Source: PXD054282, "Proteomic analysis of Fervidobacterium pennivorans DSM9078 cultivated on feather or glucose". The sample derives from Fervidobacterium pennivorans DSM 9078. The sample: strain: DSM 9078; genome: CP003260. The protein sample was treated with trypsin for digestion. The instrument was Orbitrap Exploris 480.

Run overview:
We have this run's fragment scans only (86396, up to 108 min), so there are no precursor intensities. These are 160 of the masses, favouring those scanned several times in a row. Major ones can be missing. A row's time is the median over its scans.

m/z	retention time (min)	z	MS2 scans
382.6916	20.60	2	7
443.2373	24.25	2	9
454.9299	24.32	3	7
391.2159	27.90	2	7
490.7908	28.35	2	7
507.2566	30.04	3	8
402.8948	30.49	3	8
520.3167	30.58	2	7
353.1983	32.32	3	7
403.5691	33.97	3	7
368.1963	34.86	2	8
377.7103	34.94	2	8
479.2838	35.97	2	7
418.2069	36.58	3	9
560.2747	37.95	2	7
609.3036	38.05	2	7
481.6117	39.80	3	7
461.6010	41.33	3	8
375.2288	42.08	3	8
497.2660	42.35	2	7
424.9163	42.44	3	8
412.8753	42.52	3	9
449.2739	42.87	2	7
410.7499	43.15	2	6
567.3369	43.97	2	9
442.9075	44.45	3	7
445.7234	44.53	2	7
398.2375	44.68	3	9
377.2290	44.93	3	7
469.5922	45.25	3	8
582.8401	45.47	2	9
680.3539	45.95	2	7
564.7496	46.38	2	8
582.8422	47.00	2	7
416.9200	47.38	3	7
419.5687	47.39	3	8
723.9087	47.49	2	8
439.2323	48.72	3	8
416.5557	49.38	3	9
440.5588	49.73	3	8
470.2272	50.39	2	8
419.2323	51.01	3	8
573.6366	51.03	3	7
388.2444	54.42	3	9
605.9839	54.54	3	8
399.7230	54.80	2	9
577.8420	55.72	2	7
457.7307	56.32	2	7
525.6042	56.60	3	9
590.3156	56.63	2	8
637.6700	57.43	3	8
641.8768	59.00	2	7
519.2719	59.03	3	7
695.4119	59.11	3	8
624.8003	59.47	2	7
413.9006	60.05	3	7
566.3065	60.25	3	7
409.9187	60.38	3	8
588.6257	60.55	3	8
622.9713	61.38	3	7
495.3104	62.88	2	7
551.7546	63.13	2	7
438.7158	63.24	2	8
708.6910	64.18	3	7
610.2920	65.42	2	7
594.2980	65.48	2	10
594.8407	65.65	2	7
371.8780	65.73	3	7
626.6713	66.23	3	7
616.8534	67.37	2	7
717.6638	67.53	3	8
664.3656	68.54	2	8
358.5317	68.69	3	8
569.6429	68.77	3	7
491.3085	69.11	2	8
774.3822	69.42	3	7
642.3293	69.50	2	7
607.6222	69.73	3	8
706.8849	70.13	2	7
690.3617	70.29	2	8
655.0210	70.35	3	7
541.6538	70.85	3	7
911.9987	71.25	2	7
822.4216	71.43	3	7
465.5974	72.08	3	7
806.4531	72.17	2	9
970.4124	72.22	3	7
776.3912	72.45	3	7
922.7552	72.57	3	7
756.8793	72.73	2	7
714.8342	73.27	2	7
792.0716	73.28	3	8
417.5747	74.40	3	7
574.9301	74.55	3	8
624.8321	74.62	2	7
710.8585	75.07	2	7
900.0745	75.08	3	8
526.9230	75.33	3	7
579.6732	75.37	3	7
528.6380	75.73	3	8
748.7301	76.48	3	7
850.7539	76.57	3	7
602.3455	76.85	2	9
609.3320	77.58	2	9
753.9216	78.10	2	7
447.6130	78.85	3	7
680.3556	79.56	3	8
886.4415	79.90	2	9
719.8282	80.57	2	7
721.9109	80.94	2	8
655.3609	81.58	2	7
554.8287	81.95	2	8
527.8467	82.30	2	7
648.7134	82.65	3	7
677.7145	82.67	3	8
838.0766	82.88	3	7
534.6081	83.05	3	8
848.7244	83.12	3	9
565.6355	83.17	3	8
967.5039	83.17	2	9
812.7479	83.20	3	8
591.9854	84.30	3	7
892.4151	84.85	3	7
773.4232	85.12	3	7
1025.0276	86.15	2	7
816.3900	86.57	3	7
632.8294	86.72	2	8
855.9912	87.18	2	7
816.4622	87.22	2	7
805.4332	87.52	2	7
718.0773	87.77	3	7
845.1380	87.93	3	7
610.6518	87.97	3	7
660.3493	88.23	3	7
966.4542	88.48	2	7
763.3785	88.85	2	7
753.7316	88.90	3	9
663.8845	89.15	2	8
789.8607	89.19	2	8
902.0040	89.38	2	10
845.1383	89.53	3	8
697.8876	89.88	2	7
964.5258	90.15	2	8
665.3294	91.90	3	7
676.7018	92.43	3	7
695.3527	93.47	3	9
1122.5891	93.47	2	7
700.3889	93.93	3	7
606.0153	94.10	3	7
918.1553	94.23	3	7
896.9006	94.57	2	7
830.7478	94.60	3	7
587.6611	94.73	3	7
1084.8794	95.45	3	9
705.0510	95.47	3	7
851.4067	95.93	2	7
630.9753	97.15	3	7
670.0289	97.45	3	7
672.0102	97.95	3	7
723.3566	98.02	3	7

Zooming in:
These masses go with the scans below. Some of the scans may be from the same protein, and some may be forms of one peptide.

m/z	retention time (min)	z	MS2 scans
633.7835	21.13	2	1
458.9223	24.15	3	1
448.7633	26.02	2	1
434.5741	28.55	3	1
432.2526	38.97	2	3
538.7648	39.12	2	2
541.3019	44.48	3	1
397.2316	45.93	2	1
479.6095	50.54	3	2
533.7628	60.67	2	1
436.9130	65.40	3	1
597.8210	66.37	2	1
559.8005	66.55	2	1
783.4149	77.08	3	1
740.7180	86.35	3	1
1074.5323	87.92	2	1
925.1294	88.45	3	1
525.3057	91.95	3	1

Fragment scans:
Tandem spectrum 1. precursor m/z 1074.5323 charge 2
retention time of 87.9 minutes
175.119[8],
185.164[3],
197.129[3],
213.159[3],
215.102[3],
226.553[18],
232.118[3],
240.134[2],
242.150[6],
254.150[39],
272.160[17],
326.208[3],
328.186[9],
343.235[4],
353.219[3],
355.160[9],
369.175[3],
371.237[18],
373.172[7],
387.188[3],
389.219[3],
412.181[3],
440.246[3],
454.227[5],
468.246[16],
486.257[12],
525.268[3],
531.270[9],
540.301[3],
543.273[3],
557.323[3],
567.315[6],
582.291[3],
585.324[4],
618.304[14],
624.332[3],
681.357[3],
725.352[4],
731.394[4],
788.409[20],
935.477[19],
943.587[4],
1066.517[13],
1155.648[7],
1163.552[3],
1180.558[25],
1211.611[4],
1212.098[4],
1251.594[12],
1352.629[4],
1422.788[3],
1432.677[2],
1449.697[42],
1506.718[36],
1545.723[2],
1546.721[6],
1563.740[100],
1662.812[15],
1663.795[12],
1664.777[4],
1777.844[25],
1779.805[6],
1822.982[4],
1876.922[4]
Assignment: GTIVDVGGPTANMFGLSC[+57.0215]PVR - 0.99
Protein: Radical SAM protein YgiQ (Ferpe_0790, H9UBL3)
Ion assignments: y1 = 175.119, internal IV-CO = 185.164, internal PV = 197.129, internal IV = 213.159, internal VD = 215.102, b3-H2O = 254.150, b3 = 272.160, internal IVD = 328.186, b4-H2O = 353.219, y3 = 371.237, b5-H2O = 468.246, b5 = 486.257, y4 = 531.270, b6-H2O = 567.315, b6 = 585.324, y5 = 618.304, b7-H2O = 624.332, b8-H2O = 681.357, y13^2 = 725.352, y6 = 731.394, y7 = 788.409, y8 = 935.477, y9 = 1066.517, y10 = 1180.558, y11 = 1251.594, y13-NH3 = 1432.677, y13 = 1449.697, y14 = 1506.718, y15-H2O = 1545.723, y15-NH3 = 1546.721, y15 = 1563.740, y16 = 1662.812

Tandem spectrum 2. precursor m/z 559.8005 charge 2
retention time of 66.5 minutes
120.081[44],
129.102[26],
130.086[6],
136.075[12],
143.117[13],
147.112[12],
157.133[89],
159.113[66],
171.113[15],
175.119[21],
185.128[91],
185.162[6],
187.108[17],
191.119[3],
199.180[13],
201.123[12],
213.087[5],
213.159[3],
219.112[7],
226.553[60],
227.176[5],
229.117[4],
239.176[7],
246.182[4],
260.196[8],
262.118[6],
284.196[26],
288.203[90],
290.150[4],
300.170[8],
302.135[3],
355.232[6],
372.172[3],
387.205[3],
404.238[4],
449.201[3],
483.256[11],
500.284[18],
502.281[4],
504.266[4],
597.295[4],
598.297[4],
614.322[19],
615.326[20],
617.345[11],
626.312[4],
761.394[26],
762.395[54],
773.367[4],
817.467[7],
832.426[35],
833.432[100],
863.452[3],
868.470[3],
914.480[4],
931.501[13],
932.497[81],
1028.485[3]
Assignment: SVDSILEEVK - 0.50; alternatively SVDSIIEEVK - 0.50
The sequence fits with Ile and with Leu.
Protein: Radical SAM protein YgiQ (Ferpe_0790, H9UBL3)
Ion assignments, assuming the first: y1-H2O = 129.102, y1-NH3 = 130.086, y1 = 147.112, a2 = 159.113, b2 = 187.108, y2 = 246.182, y5-H2O^2 = 300.170, b3 = 302.135, y4 = 504.266, y5 = 617.345, y7 = 817.467, y8-H2O = 914.480, y8 = 932.497
Probably mixed in: ALVAFNPDLR (2+, m/z 558.31): y1 = 175.119, b2 = 185.128, b3 = 284.196, y2 = 288.203, b4 = 355.232, y4 = 500.284, y5 = 614.322, y6 = 761.394, y7 = 832.426, y8 = 931.501

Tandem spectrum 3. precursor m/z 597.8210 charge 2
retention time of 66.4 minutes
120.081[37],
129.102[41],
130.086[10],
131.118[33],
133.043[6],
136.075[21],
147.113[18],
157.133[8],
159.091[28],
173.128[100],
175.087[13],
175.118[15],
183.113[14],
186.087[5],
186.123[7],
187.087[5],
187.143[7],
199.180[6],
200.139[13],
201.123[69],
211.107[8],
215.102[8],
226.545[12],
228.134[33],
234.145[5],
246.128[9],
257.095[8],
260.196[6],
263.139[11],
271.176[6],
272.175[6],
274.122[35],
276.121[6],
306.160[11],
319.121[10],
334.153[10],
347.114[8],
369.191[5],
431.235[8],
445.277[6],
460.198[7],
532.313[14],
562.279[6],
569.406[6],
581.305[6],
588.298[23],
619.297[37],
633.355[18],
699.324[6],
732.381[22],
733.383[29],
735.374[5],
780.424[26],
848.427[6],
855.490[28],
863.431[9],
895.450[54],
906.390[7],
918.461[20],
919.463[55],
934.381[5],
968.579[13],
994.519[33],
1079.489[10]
Assignment: SLVDFTSGQLK - 0.99
Protein: Radical SAM protein YgiQ (Ferpe_0790, H9UBL3)
Ion assignments: imm(F) = 120.081, y1-H2O = 129.102, y1-NH3 = 130.086, y1 = 147.113, a2 = 173.128, b2-H2O = 183.113, b2 = 201.123, y2 = 260.196, y4 = 445.277, y5 = 532.313, y6 = 633.355, y7 = 780.424, y8 = 895.450, y9 = 994.519

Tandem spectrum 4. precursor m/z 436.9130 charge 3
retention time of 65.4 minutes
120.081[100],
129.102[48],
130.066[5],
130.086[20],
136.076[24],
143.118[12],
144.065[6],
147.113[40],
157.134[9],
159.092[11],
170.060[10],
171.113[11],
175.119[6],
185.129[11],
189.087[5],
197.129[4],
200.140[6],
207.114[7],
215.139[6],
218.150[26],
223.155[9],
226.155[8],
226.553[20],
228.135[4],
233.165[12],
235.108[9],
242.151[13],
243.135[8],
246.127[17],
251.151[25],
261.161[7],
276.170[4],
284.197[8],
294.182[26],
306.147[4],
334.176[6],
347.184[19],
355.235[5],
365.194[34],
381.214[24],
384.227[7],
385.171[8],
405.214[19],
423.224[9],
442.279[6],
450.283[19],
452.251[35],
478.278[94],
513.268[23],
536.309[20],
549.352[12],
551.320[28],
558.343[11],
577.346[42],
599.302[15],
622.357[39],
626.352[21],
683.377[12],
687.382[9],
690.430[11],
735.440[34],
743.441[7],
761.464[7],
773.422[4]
Assignment: KPSAELFLEFK - 0.99
Protein: Radical SAM protein YgiQ (Ferpe_0790, H9UBL3)
Ion assignments: imm(F) = 120.081, y1-H2O = 129.102, y1-NH3 = 130.086, y1 = 147.113, b2 = 226.155, y2-H2O = 276.170, y2 = 294.182, b4 = 384.227, internal PSAE = 385.171, y3-H2O = 405.214, y3 = 423.224, b5 = 513.268, y4 = 536.309, b6 = 626.352, y5 = 683.377, b7 = 773.422

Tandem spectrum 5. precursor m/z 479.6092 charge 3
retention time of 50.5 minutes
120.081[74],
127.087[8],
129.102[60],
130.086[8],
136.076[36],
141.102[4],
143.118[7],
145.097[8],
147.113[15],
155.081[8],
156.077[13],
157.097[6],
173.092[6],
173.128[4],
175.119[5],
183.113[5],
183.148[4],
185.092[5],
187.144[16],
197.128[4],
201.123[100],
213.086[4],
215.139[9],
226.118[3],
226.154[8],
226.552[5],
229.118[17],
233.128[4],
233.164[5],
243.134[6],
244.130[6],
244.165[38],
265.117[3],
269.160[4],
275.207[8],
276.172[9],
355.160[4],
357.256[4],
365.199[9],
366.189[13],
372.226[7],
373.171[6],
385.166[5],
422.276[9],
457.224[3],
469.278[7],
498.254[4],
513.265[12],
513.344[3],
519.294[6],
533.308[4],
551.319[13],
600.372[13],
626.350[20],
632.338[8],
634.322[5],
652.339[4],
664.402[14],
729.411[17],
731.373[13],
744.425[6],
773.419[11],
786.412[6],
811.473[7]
Relative to scan 4, the neutral mass is about 128.09 Da heavier. Recurring here: scan 4's b2, b5, b6, b7 and y1. Moved by the same mass: that scan's y2 to 422.276 (y3 here), y3 to 551.319 (y4 here), y4 to 664.402 (y5 here), y5 to 811.473 (y6 here).
Assignment: KPSAELFLEFKK - 0.99
Protein: Radical SAM protein YgiQ (Ferpe_0790, H9UBL3)
Ion assignments: imm(F) = 120.081, y1-H2O = 129.102, y1-NH3 = 130.086, y1 = 147.113, b3^2 = 157.097, b2 = 226.154, y2 = 275.207, y3 = 422.276, internal PSAEL = 498.254, b5 = 513.265, y4-H2O = 533.308, y4 = 551.319, b6 = 626.350, y5 = 664.402, b7 = 773.419, y6 = 811.473
Probably mixed in: DIPDFPQK (2+, m/z 480.25): b2 = 229.118, y3 = 372.226, y4 = 519.294, y5 = 634.322, y6 = 731.373

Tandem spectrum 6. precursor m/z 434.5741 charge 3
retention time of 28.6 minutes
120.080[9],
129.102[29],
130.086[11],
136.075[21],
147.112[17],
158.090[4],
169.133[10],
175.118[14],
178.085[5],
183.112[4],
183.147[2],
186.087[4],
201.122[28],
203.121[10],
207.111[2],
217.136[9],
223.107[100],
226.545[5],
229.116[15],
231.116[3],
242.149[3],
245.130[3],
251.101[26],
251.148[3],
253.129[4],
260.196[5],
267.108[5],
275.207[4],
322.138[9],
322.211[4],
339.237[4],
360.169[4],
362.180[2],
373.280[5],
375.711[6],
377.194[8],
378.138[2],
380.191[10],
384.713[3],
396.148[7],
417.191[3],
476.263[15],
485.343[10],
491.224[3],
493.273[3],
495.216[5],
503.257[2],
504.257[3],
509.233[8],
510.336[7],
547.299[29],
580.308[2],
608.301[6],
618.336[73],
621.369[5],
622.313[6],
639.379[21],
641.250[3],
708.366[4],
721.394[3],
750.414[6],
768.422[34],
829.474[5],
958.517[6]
Assignment: IMVENTEPLKK - 0.90
Protein: Radical SAM protein YgiQ (Ferpe_0790, H9UBL3)
Ion assignments: y1-H2O = 129.102, y1-NH3 = 130.086, y1 = 147.112, a2 = 217.136, b2 = 245.130, y2 = 275.207, y4 = 485.343, y7 = 829.474, y8 = 958.517
Probably mixed in: SYAAVMAR (2+, m/z 434.72): y1 = 175.118, b2 = 251.101, b3 = 322.138, y3 = 377.194, y4 = 476.263, y5 = 547.299, y6 = 618.336

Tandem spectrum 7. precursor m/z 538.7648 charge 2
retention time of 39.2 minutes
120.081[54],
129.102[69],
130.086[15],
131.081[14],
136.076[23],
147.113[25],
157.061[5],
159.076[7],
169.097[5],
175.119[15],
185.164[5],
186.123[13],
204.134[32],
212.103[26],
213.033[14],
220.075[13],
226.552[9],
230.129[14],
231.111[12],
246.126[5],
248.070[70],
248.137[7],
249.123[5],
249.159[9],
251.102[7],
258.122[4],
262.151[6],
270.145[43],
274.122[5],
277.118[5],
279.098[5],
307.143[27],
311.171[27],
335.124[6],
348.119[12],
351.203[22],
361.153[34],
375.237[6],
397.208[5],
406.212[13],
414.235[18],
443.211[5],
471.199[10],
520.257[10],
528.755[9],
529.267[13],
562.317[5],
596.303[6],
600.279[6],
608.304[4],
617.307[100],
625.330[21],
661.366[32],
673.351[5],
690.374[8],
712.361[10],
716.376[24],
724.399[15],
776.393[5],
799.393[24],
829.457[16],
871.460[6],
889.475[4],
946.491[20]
Assignment: SC[+57.0215]LVPNVC[+57.0215]K - 0.99
Protein: Radical SAM protein YgiQ (Ferpe_0790, H9UBL3)
Ion assignments: y1-H2O = 129.102, y1-NH3 = 130.086, y1 = 147.113, a2 = 220.075, b2 = 248.070, y2 = 307.143, internal VPN = 311.171, b3 = 361.153, y3 = 406.212, internal PNVC[+57.0215] = 471.199, y4 = 520.257, y5-NH3 = 600.279, y5 = 617.307, y6 = 716.376, y7 = 829.457
Probably mixed in: KGLDPNVFGK (2+, m/z 537.80): b2 = 186.123, y2 = 204.134, y3 = 351.203, b4 = 414.235, b6 = 625.330, y6 = 661.366, b7 = 724.399, y7 = 776.393, b8 = 871.460, y8 = 889.475

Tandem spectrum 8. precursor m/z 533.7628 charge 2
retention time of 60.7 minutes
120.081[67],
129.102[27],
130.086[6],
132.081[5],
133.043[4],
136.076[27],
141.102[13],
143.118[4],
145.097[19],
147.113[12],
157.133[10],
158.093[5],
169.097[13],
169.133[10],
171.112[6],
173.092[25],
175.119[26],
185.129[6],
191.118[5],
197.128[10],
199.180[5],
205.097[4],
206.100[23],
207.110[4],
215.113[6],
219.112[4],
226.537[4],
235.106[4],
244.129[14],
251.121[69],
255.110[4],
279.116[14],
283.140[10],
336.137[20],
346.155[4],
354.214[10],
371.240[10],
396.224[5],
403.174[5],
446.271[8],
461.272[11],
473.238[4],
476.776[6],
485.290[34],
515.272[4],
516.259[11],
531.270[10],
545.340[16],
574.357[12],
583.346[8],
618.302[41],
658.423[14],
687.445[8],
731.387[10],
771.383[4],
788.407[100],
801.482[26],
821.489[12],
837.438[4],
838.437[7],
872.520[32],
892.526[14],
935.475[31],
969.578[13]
Against scan 1, this peptide measures about 1081.54 Da lighter. Recurring here: that scan's y1, y3, y4, y5, y6, y7 and y8.
Assignment: MFGLSC[+57.0215]PVR - 0.99
Protein: Radical SAM protein YgiQ (Ferpe_0790, H9UBL3)
Ion assignments: imm(F) = 120.081, imm(C(cam)) = 133.043, internal GL-CO = 143.118, y1-NH3 = 158.093, internal PV-CO = 169.133, internal GL = 171.112, y1 = 175.119, internal PV = 197.128, internal FG = 205.097, a2 = 251.121, b2 = 279.116, b3 = 336.137, y3-NH3 = 354.214, y3 = 371.240, y4 = 531.270, y5 = 618.302, y6 = 731.387, y7-NH3 = 771.383, y7 = 788.407, y8 = 935.475

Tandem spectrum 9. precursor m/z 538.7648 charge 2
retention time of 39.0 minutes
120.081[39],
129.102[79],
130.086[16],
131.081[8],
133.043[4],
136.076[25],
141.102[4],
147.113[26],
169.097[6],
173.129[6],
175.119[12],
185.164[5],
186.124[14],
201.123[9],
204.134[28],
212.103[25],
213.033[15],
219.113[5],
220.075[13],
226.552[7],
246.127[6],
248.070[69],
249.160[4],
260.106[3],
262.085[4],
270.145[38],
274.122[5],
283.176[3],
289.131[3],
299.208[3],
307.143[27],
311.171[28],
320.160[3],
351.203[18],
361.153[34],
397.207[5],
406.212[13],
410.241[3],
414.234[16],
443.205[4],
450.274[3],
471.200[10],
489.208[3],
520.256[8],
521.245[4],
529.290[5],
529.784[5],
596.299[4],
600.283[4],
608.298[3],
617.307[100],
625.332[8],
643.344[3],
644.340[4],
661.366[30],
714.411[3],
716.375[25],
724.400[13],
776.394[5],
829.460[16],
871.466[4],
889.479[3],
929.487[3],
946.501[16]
The same precursor as scan 7 and at about the same time. The peaks in common include that scan's b3, y1, y2, y3, y4, y5, y6 and y7.
Assignment: SC[+57.0215]LVPNVC[+57.0215]K - 0.99
Protein: Radical SAM protein YgiQ (Ferpe_0790, H9UBL3)
Ion assignments: y1-H2O = 129.102, y1-NH3 = 130.086, imm(C(cam)) = 133.043, y1 = 147.113, a2 = 220.075, b2 = 248.070, y2-H2O = 289.131, y2 = 307.143, internal VPN = 311.171, b3 = 361.153, y3 = 406.212, internal VPNV = 410.241, internal PNVC[+57.0215] = 471.200, y4 = 520.256, y5-NH3 = 600.283, y5 = 617.307, y6 = 716.375, y7 = 829.460
Probably mixed in: KGLDPNVFGK (2+, m/z 537.80): b2 = 186.124, y2 = 204.134, b3 = 299.208, y3 = 351.203, b4 = 414.234, y4 = 450.274, b6 = 625.332, y6 = 661.366, b7 = 724.400, y7 = 776.394, b8 = 871.466, y8 = 889.479, y9 = 946.501

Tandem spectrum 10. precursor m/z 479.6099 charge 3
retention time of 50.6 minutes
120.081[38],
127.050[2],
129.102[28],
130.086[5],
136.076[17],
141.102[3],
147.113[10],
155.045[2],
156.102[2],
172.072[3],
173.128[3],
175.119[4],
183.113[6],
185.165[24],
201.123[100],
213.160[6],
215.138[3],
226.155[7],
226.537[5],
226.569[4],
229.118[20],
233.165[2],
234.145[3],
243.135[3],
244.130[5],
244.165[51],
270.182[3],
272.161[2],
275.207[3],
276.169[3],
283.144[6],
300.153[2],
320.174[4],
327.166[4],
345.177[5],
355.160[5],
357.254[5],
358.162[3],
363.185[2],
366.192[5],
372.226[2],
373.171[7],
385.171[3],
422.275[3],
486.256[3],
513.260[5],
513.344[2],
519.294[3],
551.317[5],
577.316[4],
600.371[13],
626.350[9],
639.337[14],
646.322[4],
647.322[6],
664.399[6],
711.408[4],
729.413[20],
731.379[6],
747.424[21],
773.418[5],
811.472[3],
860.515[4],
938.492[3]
Same precursor as scan 5 and at about the same time. The peaks in common include scan 5's b6, b7, y1, y2, y3, y4, y5 and y6.
Assignment: KPSAELFLEFKK - 0.99
Protein: Radical SAM protein YgiQ (Ferpe_0790, H9UBL3)
Ion assignments: imm(F) = 120.081, y1-H2O = 129.102, y1-NH3 = 130.086, y1 = 147.113, b2 = 226.155, y2 = 275.207, y3 = 422.275, y4 = 551.317, b6 = 626.350, y5 = 664.399, b7 = 773.418, y6 = 811.472

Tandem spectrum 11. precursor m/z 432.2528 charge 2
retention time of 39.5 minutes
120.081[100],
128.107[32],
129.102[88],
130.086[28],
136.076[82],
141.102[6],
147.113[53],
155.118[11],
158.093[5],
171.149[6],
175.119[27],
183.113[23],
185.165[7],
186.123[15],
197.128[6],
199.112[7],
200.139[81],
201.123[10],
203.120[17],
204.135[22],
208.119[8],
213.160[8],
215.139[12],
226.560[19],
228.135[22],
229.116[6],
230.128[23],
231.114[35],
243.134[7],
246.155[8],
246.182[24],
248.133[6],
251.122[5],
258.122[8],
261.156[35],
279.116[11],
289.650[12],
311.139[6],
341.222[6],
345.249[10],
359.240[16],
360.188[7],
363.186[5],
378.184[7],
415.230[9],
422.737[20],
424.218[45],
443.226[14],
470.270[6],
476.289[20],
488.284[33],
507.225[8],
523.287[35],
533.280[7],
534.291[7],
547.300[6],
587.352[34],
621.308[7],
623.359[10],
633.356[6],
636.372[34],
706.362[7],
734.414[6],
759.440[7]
Assignment: unassigned
Seems to contain ions of: GKSSM[+15.9949]YFMVVK (3+, m/z 431.55): y1 = 147.113, b2 = 186.123, y2 = 246.182, y3 = 345.249, b4 = 360.188, y4 = 476.289, b5 = 507.225, y5 = 623.359

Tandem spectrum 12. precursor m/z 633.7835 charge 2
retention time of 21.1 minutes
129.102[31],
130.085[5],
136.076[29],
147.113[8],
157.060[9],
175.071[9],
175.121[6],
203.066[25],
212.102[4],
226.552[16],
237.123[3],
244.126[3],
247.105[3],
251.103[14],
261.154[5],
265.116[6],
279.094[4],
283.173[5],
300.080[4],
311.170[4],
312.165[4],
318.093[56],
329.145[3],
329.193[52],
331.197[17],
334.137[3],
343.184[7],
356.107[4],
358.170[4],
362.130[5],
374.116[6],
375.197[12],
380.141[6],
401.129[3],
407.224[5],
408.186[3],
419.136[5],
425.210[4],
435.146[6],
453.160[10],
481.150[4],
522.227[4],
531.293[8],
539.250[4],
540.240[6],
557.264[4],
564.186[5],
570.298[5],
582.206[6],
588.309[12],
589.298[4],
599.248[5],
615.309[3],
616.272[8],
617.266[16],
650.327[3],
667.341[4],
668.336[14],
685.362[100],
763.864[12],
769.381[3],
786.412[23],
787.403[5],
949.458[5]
Assignment: SDDYTPGGVNNK - 0.99
Protein: Radical SAM protein YgiQ (Ferpe_0790, H9UBL3)
Ion assignments: y1-H2O = 129.102, y1-NH3 = 130.085, imm(Y) = 136.076, y1 = 147.113, a2 = 175.071, b2 = 203.066, internal PGG = 212.102, internal YT-CO = 237.123, y2-NH3 = 244.126, internal YT-H2O = 247.105, y2 = 261.154, internal YT = 265.116, b3-H2O = 300.080, internal PGGV = 311.170, b3 = 318.093, y7^2 = 343.184, y3-NH3 = 358.170, y3 = 375.197, internal DYT = 380.141, a4 = 453.160, b4 = 481.150, y5 = 531.293, b5-H2O = 564.186, b5 = 582.206, y6 = 588.309, y7-NH3 = 668.336, y7 = 685.362, y8-NH3 = 769.381, y8 = 786.412, y9 = 949.458

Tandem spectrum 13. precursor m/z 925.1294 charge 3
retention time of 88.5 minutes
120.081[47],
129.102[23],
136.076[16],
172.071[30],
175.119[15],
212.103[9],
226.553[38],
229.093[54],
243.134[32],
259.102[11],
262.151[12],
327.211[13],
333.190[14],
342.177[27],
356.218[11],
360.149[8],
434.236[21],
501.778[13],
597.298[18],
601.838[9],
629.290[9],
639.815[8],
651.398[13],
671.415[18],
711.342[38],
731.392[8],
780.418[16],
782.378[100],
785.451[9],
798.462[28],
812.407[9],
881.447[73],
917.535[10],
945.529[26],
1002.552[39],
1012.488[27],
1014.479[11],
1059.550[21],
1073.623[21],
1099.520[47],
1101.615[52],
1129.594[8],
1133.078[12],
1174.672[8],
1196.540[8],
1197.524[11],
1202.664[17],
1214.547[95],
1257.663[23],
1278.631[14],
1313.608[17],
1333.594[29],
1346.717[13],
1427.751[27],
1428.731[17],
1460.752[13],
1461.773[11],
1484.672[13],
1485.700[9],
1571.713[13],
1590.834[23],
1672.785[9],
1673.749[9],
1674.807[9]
Assignment: LGRPNLFFGVTSGNVDSMVANYTASR - 0.99
Protein: Radical SAM protein YgiQ (Ferpe_0790, H9UBL3)
Ion assignments: imm(F) = 120.081, imm(Y) = 136.076, internal GN = 172.071, y1 = 175.119, internal PN = 212.103, internal SGN = 259.102, y2 = 262.151, b3 = 327.211, y3 = 333.190, internal TSGN = 360.149, y4 = 434.236, b9^2 = 501.778, y5 = 597.298, b11^2 = 601.838, b6 = 651.398, y6 = 711.342, b15^2 = 780.418, y7 = 782.378, b7 = 798.462, y8 = 881.447, a8 = 917.535, b8 = 945.529, b9 = 1002.552, y9 = 1012.488, a10 = 1073.623, y10 = 1099.520, b10 = 1101.615, a11 = 1174.672, y11-H2O = 1196.540, y11-NH3 = 1197.524, b11 = 1202.664, y11 = 1214.547, y12 = 1313.608, b13 = 1346.717, b14 = 1460.752, y14 = 1484.672, y15 = 1571.713

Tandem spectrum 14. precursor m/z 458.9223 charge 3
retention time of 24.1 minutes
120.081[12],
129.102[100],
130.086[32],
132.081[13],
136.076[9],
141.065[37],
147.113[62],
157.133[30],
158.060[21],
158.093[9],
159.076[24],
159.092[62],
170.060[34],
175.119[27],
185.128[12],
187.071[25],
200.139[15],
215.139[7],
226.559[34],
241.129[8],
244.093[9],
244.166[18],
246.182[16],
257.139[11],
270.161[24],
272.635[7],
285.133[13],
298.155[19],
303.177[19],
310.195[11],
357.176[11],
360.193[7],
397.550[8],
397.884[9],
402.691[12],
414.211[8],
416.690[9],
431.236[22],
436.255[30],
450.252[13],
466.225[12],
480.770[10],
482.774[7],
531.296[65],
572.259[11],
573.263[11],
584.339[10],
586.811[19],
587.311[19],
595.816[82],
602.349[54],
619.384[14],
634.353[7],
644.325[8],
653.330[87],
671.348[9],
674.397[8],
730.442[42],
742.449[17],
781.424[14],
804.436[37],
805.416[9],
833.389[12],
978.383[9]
Assignment: LAPEHAHPYVLK - 0.90
Protein: Radical SAM protein YgiQ (Ferpe_0790, H9UBL3)
Ion assignments: y1-H2O = 129.102, y1-NH3 = 130.086, imm(Y) = 136.076, y1 = 147.113, a2 = 157.133, b2 = 185.128, y5^2 = 310.195, internal PYV = 360.193, y10^3 = 397.550, y10^3 M+1 = 397.884, y8^2 = 482.774, internal PEHAH = 572.259, y10-H2O^2 = 586.811, y10-NH3^2 = 587.311, y10^2 = 595.816, y5-NH3 = 602.349, y5 = 619.384

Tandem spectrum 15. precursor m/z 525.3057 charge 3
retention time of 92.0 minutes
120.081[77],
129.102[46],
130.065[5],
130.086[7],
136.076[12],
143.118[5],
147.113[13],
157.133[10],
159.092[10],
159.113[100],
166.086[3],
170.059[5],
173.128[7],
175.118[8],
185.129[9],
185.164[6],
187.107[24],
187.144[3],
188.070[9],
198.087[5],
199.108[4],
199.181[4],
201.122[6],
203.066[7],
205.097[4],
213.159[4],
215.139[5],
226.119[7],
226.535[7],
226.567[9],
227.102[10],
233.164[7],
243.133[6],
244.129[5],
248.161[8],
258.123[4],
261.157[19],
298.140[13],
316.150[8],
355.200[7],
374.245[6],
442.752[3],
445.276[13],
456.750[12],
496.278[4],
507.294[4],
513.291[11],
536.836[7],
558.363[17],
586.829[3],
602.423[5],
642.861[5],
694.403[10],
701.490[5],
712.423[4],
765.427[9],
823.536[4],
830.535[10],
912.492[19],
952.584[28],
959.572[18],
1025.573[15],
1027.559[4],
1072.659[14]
Assignment: SVDSILEEVKILTK - 0.99
Protein: Radical SAM protein YgiQ (Ferpe_0790, H9UBL3)
Ion assignments: y1-H2O = 129.102, y1-NH3 = 130.086, y1 = 147.113, a2 = 159.113, b2 = 187.107, y2 = 248.161, internal DSI-H2O = 298.140, internal DSI = 316.150, y9^2 = 536.836, y5 = 602.423, y12^2 = 694.403, y6 = 701.490, y7 = 830.535, y8 = 959.572, y9 = 1072.659

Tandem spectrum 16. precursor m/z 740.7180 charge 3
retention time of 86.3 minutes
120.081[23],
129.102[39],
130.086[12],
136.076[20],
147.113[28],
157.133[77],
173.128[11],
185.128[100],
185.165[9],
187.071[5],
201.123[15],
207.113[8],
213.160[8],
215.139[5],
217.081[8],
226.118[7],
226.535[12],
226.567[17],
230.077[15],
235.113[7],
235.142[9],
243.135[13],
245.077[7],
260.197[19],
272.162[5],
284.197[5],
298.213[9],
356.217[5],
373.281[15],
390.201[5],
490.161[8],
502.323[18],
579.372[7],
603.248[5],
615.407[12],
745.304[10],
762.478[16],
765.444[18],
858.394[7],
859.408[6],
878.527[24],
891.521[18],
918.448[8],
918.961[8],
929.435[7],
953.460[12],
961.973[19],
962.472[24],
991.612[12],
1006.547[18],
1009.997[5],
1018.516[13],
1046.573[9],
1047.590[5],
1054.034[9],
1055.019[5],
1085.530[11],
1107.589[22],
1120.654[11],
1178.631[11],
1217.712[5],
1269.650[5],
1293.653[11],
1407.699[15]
Assignment: LALSGENKNDATDEFIELLK - 0.99
Protein: Radical SAM protein YgiQ (Ferpe_0790, H9UBL3)
Ion assignments: imm(F) = 120.081, y1-H2O = 129.102, y1-NH3 = 130.086, y1 = 147.113, a2 = 157.133, internal LS-CO = 173.128, b2 = 185.128, internal GE = 187.071, internal LS = 201.123, internal IE-CO = 215.139, internal TD = 217.081, internal ND = 230.077, internal IE = 243.135, internal DE = 245.077, y2 = 260.197, internal ALS = 272.162, b3 = 298.213, internal IEL = 356.217, y3 = 373.281, internal EFI = 390.201, y4 = 502.323, y5 = 615.407, y6 = 762.478, y7 = 891.521, y16^2 = 918.448, y17-NH3^2 = 953.460, y17^2 = 961.973, y17^2 M+1 = 962.472, y8 = 1006.547, y18-NH3^2 = 1009.997, y18^2 = 1018.516, y19^2 = 1054.034, y9 = 1107.589, y10 = 1178.631, y11 = 1293.653, y12 = 1407.699

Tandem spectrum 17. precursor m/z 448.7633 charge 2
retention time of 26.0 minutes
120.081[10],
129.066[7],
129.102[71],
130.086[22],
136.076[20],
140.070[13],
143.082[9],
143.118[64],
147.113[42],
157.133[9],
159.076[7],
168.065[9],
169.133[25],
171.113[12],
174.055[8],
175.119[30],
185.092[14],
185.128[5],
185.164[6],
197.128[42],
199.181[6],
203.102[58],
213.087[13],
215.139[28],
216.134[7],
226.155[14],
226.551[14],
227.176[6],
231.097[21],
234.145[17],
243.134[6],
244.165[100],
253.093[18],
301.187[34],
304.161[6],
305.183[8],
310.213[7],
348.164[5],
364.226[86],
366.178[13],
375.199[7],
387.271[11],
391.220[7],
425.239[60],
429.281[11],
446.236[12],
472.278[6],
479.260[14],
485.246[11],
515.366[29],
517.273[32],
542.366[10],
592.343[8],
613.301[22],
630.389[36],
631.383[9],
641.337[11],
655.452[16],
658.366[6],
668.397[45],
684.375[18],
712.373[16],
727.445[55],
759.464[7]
Assignment: HDLILASK - 0.90
Protein: Radical SAM protein YgiQ (Ferpe_0790, H9UBL3)
Ion assignments: y1-H2O = 129.102, y1-NH3 = 130.086, y1 = 147.113, y2-H2O = 216.134, y2 = 234.145, b2 = 253.093, y3 = 305.183, b3-H2O = 348.164, b3 = 366.178, b4 = 479.260, b5 = 592.343, y7 = 759.464
Probably mixed in: QRAEQVIAAAER (3+, m/z 447.91): y1 = 175.119, y2 = 304.161, y3 = 375.199, y4 = 446.236, b4 = 485.246, y5 = 517.273, b5 = 613.301, b6 = 712.373

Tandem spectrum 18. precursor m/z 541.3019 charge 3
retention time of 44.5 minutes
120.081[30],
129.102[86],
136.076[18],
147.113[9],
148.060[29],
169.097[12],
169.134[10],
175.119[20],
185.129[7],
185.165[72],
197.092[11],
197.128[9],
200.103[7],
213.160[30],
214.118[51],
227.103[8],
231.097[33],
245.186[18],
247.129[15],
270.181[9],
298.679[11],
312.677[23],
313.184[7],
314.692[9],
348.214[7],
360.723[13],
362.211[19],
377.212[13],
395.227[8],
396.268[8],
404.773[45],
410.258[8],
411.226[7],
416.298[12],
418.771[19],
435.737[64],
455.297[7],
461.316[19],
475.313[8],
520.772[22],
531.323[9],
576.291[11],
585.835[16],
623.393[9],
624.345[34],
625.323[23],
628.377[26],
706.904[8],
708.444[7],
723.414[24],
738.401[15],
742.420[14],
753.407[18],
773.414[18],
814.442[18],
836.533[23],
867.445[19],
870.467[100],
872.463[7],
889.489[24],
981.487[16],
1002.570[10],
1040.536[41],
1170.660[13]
Assignment: VGIIAQPEGPEDIKR - 0.85; alternatively VGIIAQPEGEPDIKR - 0.05
The peaks leave doubt about the order of one residue pair.
Protein: Radical SAM protein YgiQ (Ferpe_0790, H9UBL3)
Ion assignments, assuming the first: a2 = 129.102, y1 = 175.119, b3 = 270.181, y3 = 416.298, y9^2 = 520.772, y4 = 531.323, y10-NH3^2 = 576.291, y14-NH3^2 = 753.407, y7 = 814.442, y9 = 1040.536

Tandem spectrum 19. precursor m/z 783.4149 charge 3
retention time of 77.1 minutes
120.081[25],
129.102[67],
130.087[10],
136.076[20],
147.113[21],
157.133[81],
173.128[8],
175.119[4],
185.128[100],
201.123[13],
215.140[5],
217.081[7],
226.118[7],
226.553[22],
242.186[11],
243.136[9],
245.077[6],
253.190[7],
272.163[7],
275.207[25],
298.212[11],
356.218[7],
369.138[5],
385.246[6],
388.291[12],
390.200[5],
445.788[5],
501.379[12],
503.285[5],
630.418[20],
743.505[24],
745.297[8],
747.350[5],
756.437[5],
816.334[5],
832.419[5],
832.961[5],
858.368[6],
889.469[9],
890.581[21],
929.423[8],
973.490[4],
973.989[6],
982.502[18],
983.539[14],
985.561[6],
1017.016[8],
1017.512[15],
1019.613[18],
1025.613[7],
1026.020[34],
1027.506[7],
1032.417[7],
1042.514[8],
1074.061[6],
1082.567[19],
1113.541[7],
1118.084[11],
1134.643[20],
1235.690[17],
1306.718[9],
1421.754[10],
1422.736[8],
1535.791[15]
Relative to scan 16, this peptide measures about 128.09 Da heavier. The peaks in common include that scan's b2, b3 and y1. Shifted by that mass: scan 16's y2 to 388.291 (y3 here), y3 to 501.379 (y4 here), y4 to 630.418 (y5 here), y5 to 743.505 (y6 here), y6 to 890.581 (y7 here).
Assignment: LALSGENKNDATDEFIELLKK - 0.99
Protein: Radical SAM protein YgiQ (Ferpe_0790, H9UBL3)
Ion assignments: imm(F) = 120.081, y1-H2O = 129.102, y1-NH3 = 130.087, y1 = 147.113, a2 = 157.133, internal LS-CO = 173.128, b2 = 185.128, internal LS = 201.123, internal IE-CO = 215.140, internal TD = 217.081, internal LK = 242.186, internal IE = 243.136, internal DE = 245.077, y2 = 275.207, b3 = 298.212, internal IEL = 356.218, b4 = 385.246, y3 = 388.291, internal EFI = 390.200, y7^2 = 445.788, y4 = 501.379, internal FIEL = 503.285, y5 = 630.418, y6 = 743.505, y15^2 = 889.469, y7 = 890.581, y17-H2O^2 = 973.490, y17-NH3^2 = 973.989, y17^2 = 982.502, y18-H2O^2 = 1017.016, y18-NH3^2 = 1017.512, y8 = 1019.613, y18^2 = 1026.020, b10 = 1042.514, y19^2 = 1082.567, b11 = 1113.541, y20^2 = 1118.084, y9 = 1134.643, y10 = 1235.690, y11 = 1306.718, y12 = 1421.754, y13 = 1535.791

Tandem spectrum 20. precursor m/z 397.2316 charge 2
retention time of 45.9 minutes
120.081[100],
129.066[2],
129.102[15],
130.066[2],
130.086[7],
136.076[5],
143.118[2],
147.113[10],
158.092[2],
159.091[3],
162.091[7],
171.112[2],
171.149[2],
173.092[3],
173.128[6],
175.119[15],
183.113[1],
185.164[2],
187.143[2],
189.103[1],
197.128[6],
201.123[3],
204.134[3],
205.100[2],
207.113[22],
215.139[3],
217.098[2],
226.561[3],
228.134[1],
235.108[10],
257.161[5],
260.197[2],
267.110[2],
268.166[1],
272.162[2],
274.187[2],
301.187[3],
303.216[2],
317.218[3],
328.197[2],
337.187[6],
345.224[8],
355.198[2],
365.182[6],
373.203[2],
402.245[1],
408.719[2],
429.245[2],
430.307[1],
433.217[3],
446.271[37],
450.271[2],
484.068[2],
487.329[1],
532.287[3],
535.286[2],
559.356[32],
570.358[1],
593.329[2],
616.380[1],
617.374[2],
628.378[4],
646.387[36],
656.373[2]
Assignment: FSITAVR - 0.99
Protein: Radical SAM protein YgiQ (Ferpe_0790, H9UBL3)
Ion assignments: imm(F) = 120.081, internal AV-CO = 143.118, y1-NH3 = 158.092, internal AV = 171.112, internal TA = 173.092, internal SI-CO = 173.128, y1 = 175.119, internal SI-H2O = 183.113, internal IT-CO = 187.143, internal IT-H2O = 197.128, internal SI = 201.123, a2 = 207.113, internal IT = 215.139, b2-H2O = 217.098, b2 = 235.108, y2-NH3 = 257.161, internal TAV = 272.162, y2 = 274.187, y3-NH3 = 328.197, y3 = 345.224, y4-NH3 = 429.245, y4 = 446.271, y5 = 559.356, y6-H2O = 628.378, y6 = 646.387

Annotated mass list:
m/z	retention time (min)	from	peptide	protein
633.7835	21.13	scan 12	SDDYTPGGVNNK	Radical SAM protein YgiQ (H9UBL3)
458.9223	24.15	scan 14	LAPEHAHPYVLK	Radical SAM protein YgiQ (H9UBL3)
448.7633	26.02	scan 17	HDLILASK	Radical SAM protein YgiQ (H9UBL3)
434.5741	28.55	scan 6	IMVENTEPLKK	Radical SAM protein YgiQ (H9UBL3)
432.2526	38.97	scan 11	no label	-
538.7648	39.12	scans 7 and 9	SC[+57.0215]LVPNVC[+57.0215]K	Radical SAM protein YgiQ (H9UBL3)
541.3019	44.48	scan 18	VGIIAQPEGPEDIKR	Radical SAM protein YgiQ (H9UBL3)
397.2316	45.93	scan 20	FSITAVR	Radical SAM protein YgiQ (H9UBL3)
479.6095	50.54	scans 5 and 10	KPSAELFLEFKK	Radical SAM protein YgiQ (H9UBL3)
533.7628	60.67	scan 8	MFGLSC[+57.0215]PVR	Radical SAM protein YgiQ (H9UBL3)
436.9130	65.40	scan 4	KPSAELFLEFK	Radical SAM protein YgiQ (H9UBL3)
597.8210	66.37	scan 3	SLVDFTSGQLK	Radical SAM protein YgiQ (H9UBL3)
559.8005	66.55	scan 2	SVDSILEEVK (I or L uncertain)	Radical SAM protein YgiQ (H9UBL3)
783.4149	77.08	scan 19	LALSGENKNDATDEFIELLKK	Radical SAM protein YgiQ (H9UBL3)
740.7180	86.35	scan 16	LALSGENKNDATDEFIELLK	Radical SAM protein YgiQ (H9UBL3)
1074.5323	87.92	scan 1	GTIVDVGGPTANMFGLSC[+57.0215]PVR	Radical SAM protein YgiQ (H9UBL3)
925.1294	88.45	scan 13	LGRPNLFFGVTSGNVDSMVANYTASR	Radical SAM protein YgiQ (H9UBL3)
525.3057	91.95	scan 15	SVDSILEEVKILTK	Radical SAM protein YgiQ (H9UBL3)

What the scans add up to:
- Scans 1, 2, 3, 4, 5, 6, 7, 8, 9, 10, 12, 13, 14, 15, 16, 17, 18, 19 and 20: 17 peptides of Radical SAM protein YgiQ (Ferpe_0790, H9UBL3). These scans cover residues 57-97, 102-113, 238-248, 304-310, 333-346, 352-372, 381-410, 428-435, 443-465 and 469-480 of its 576 residues.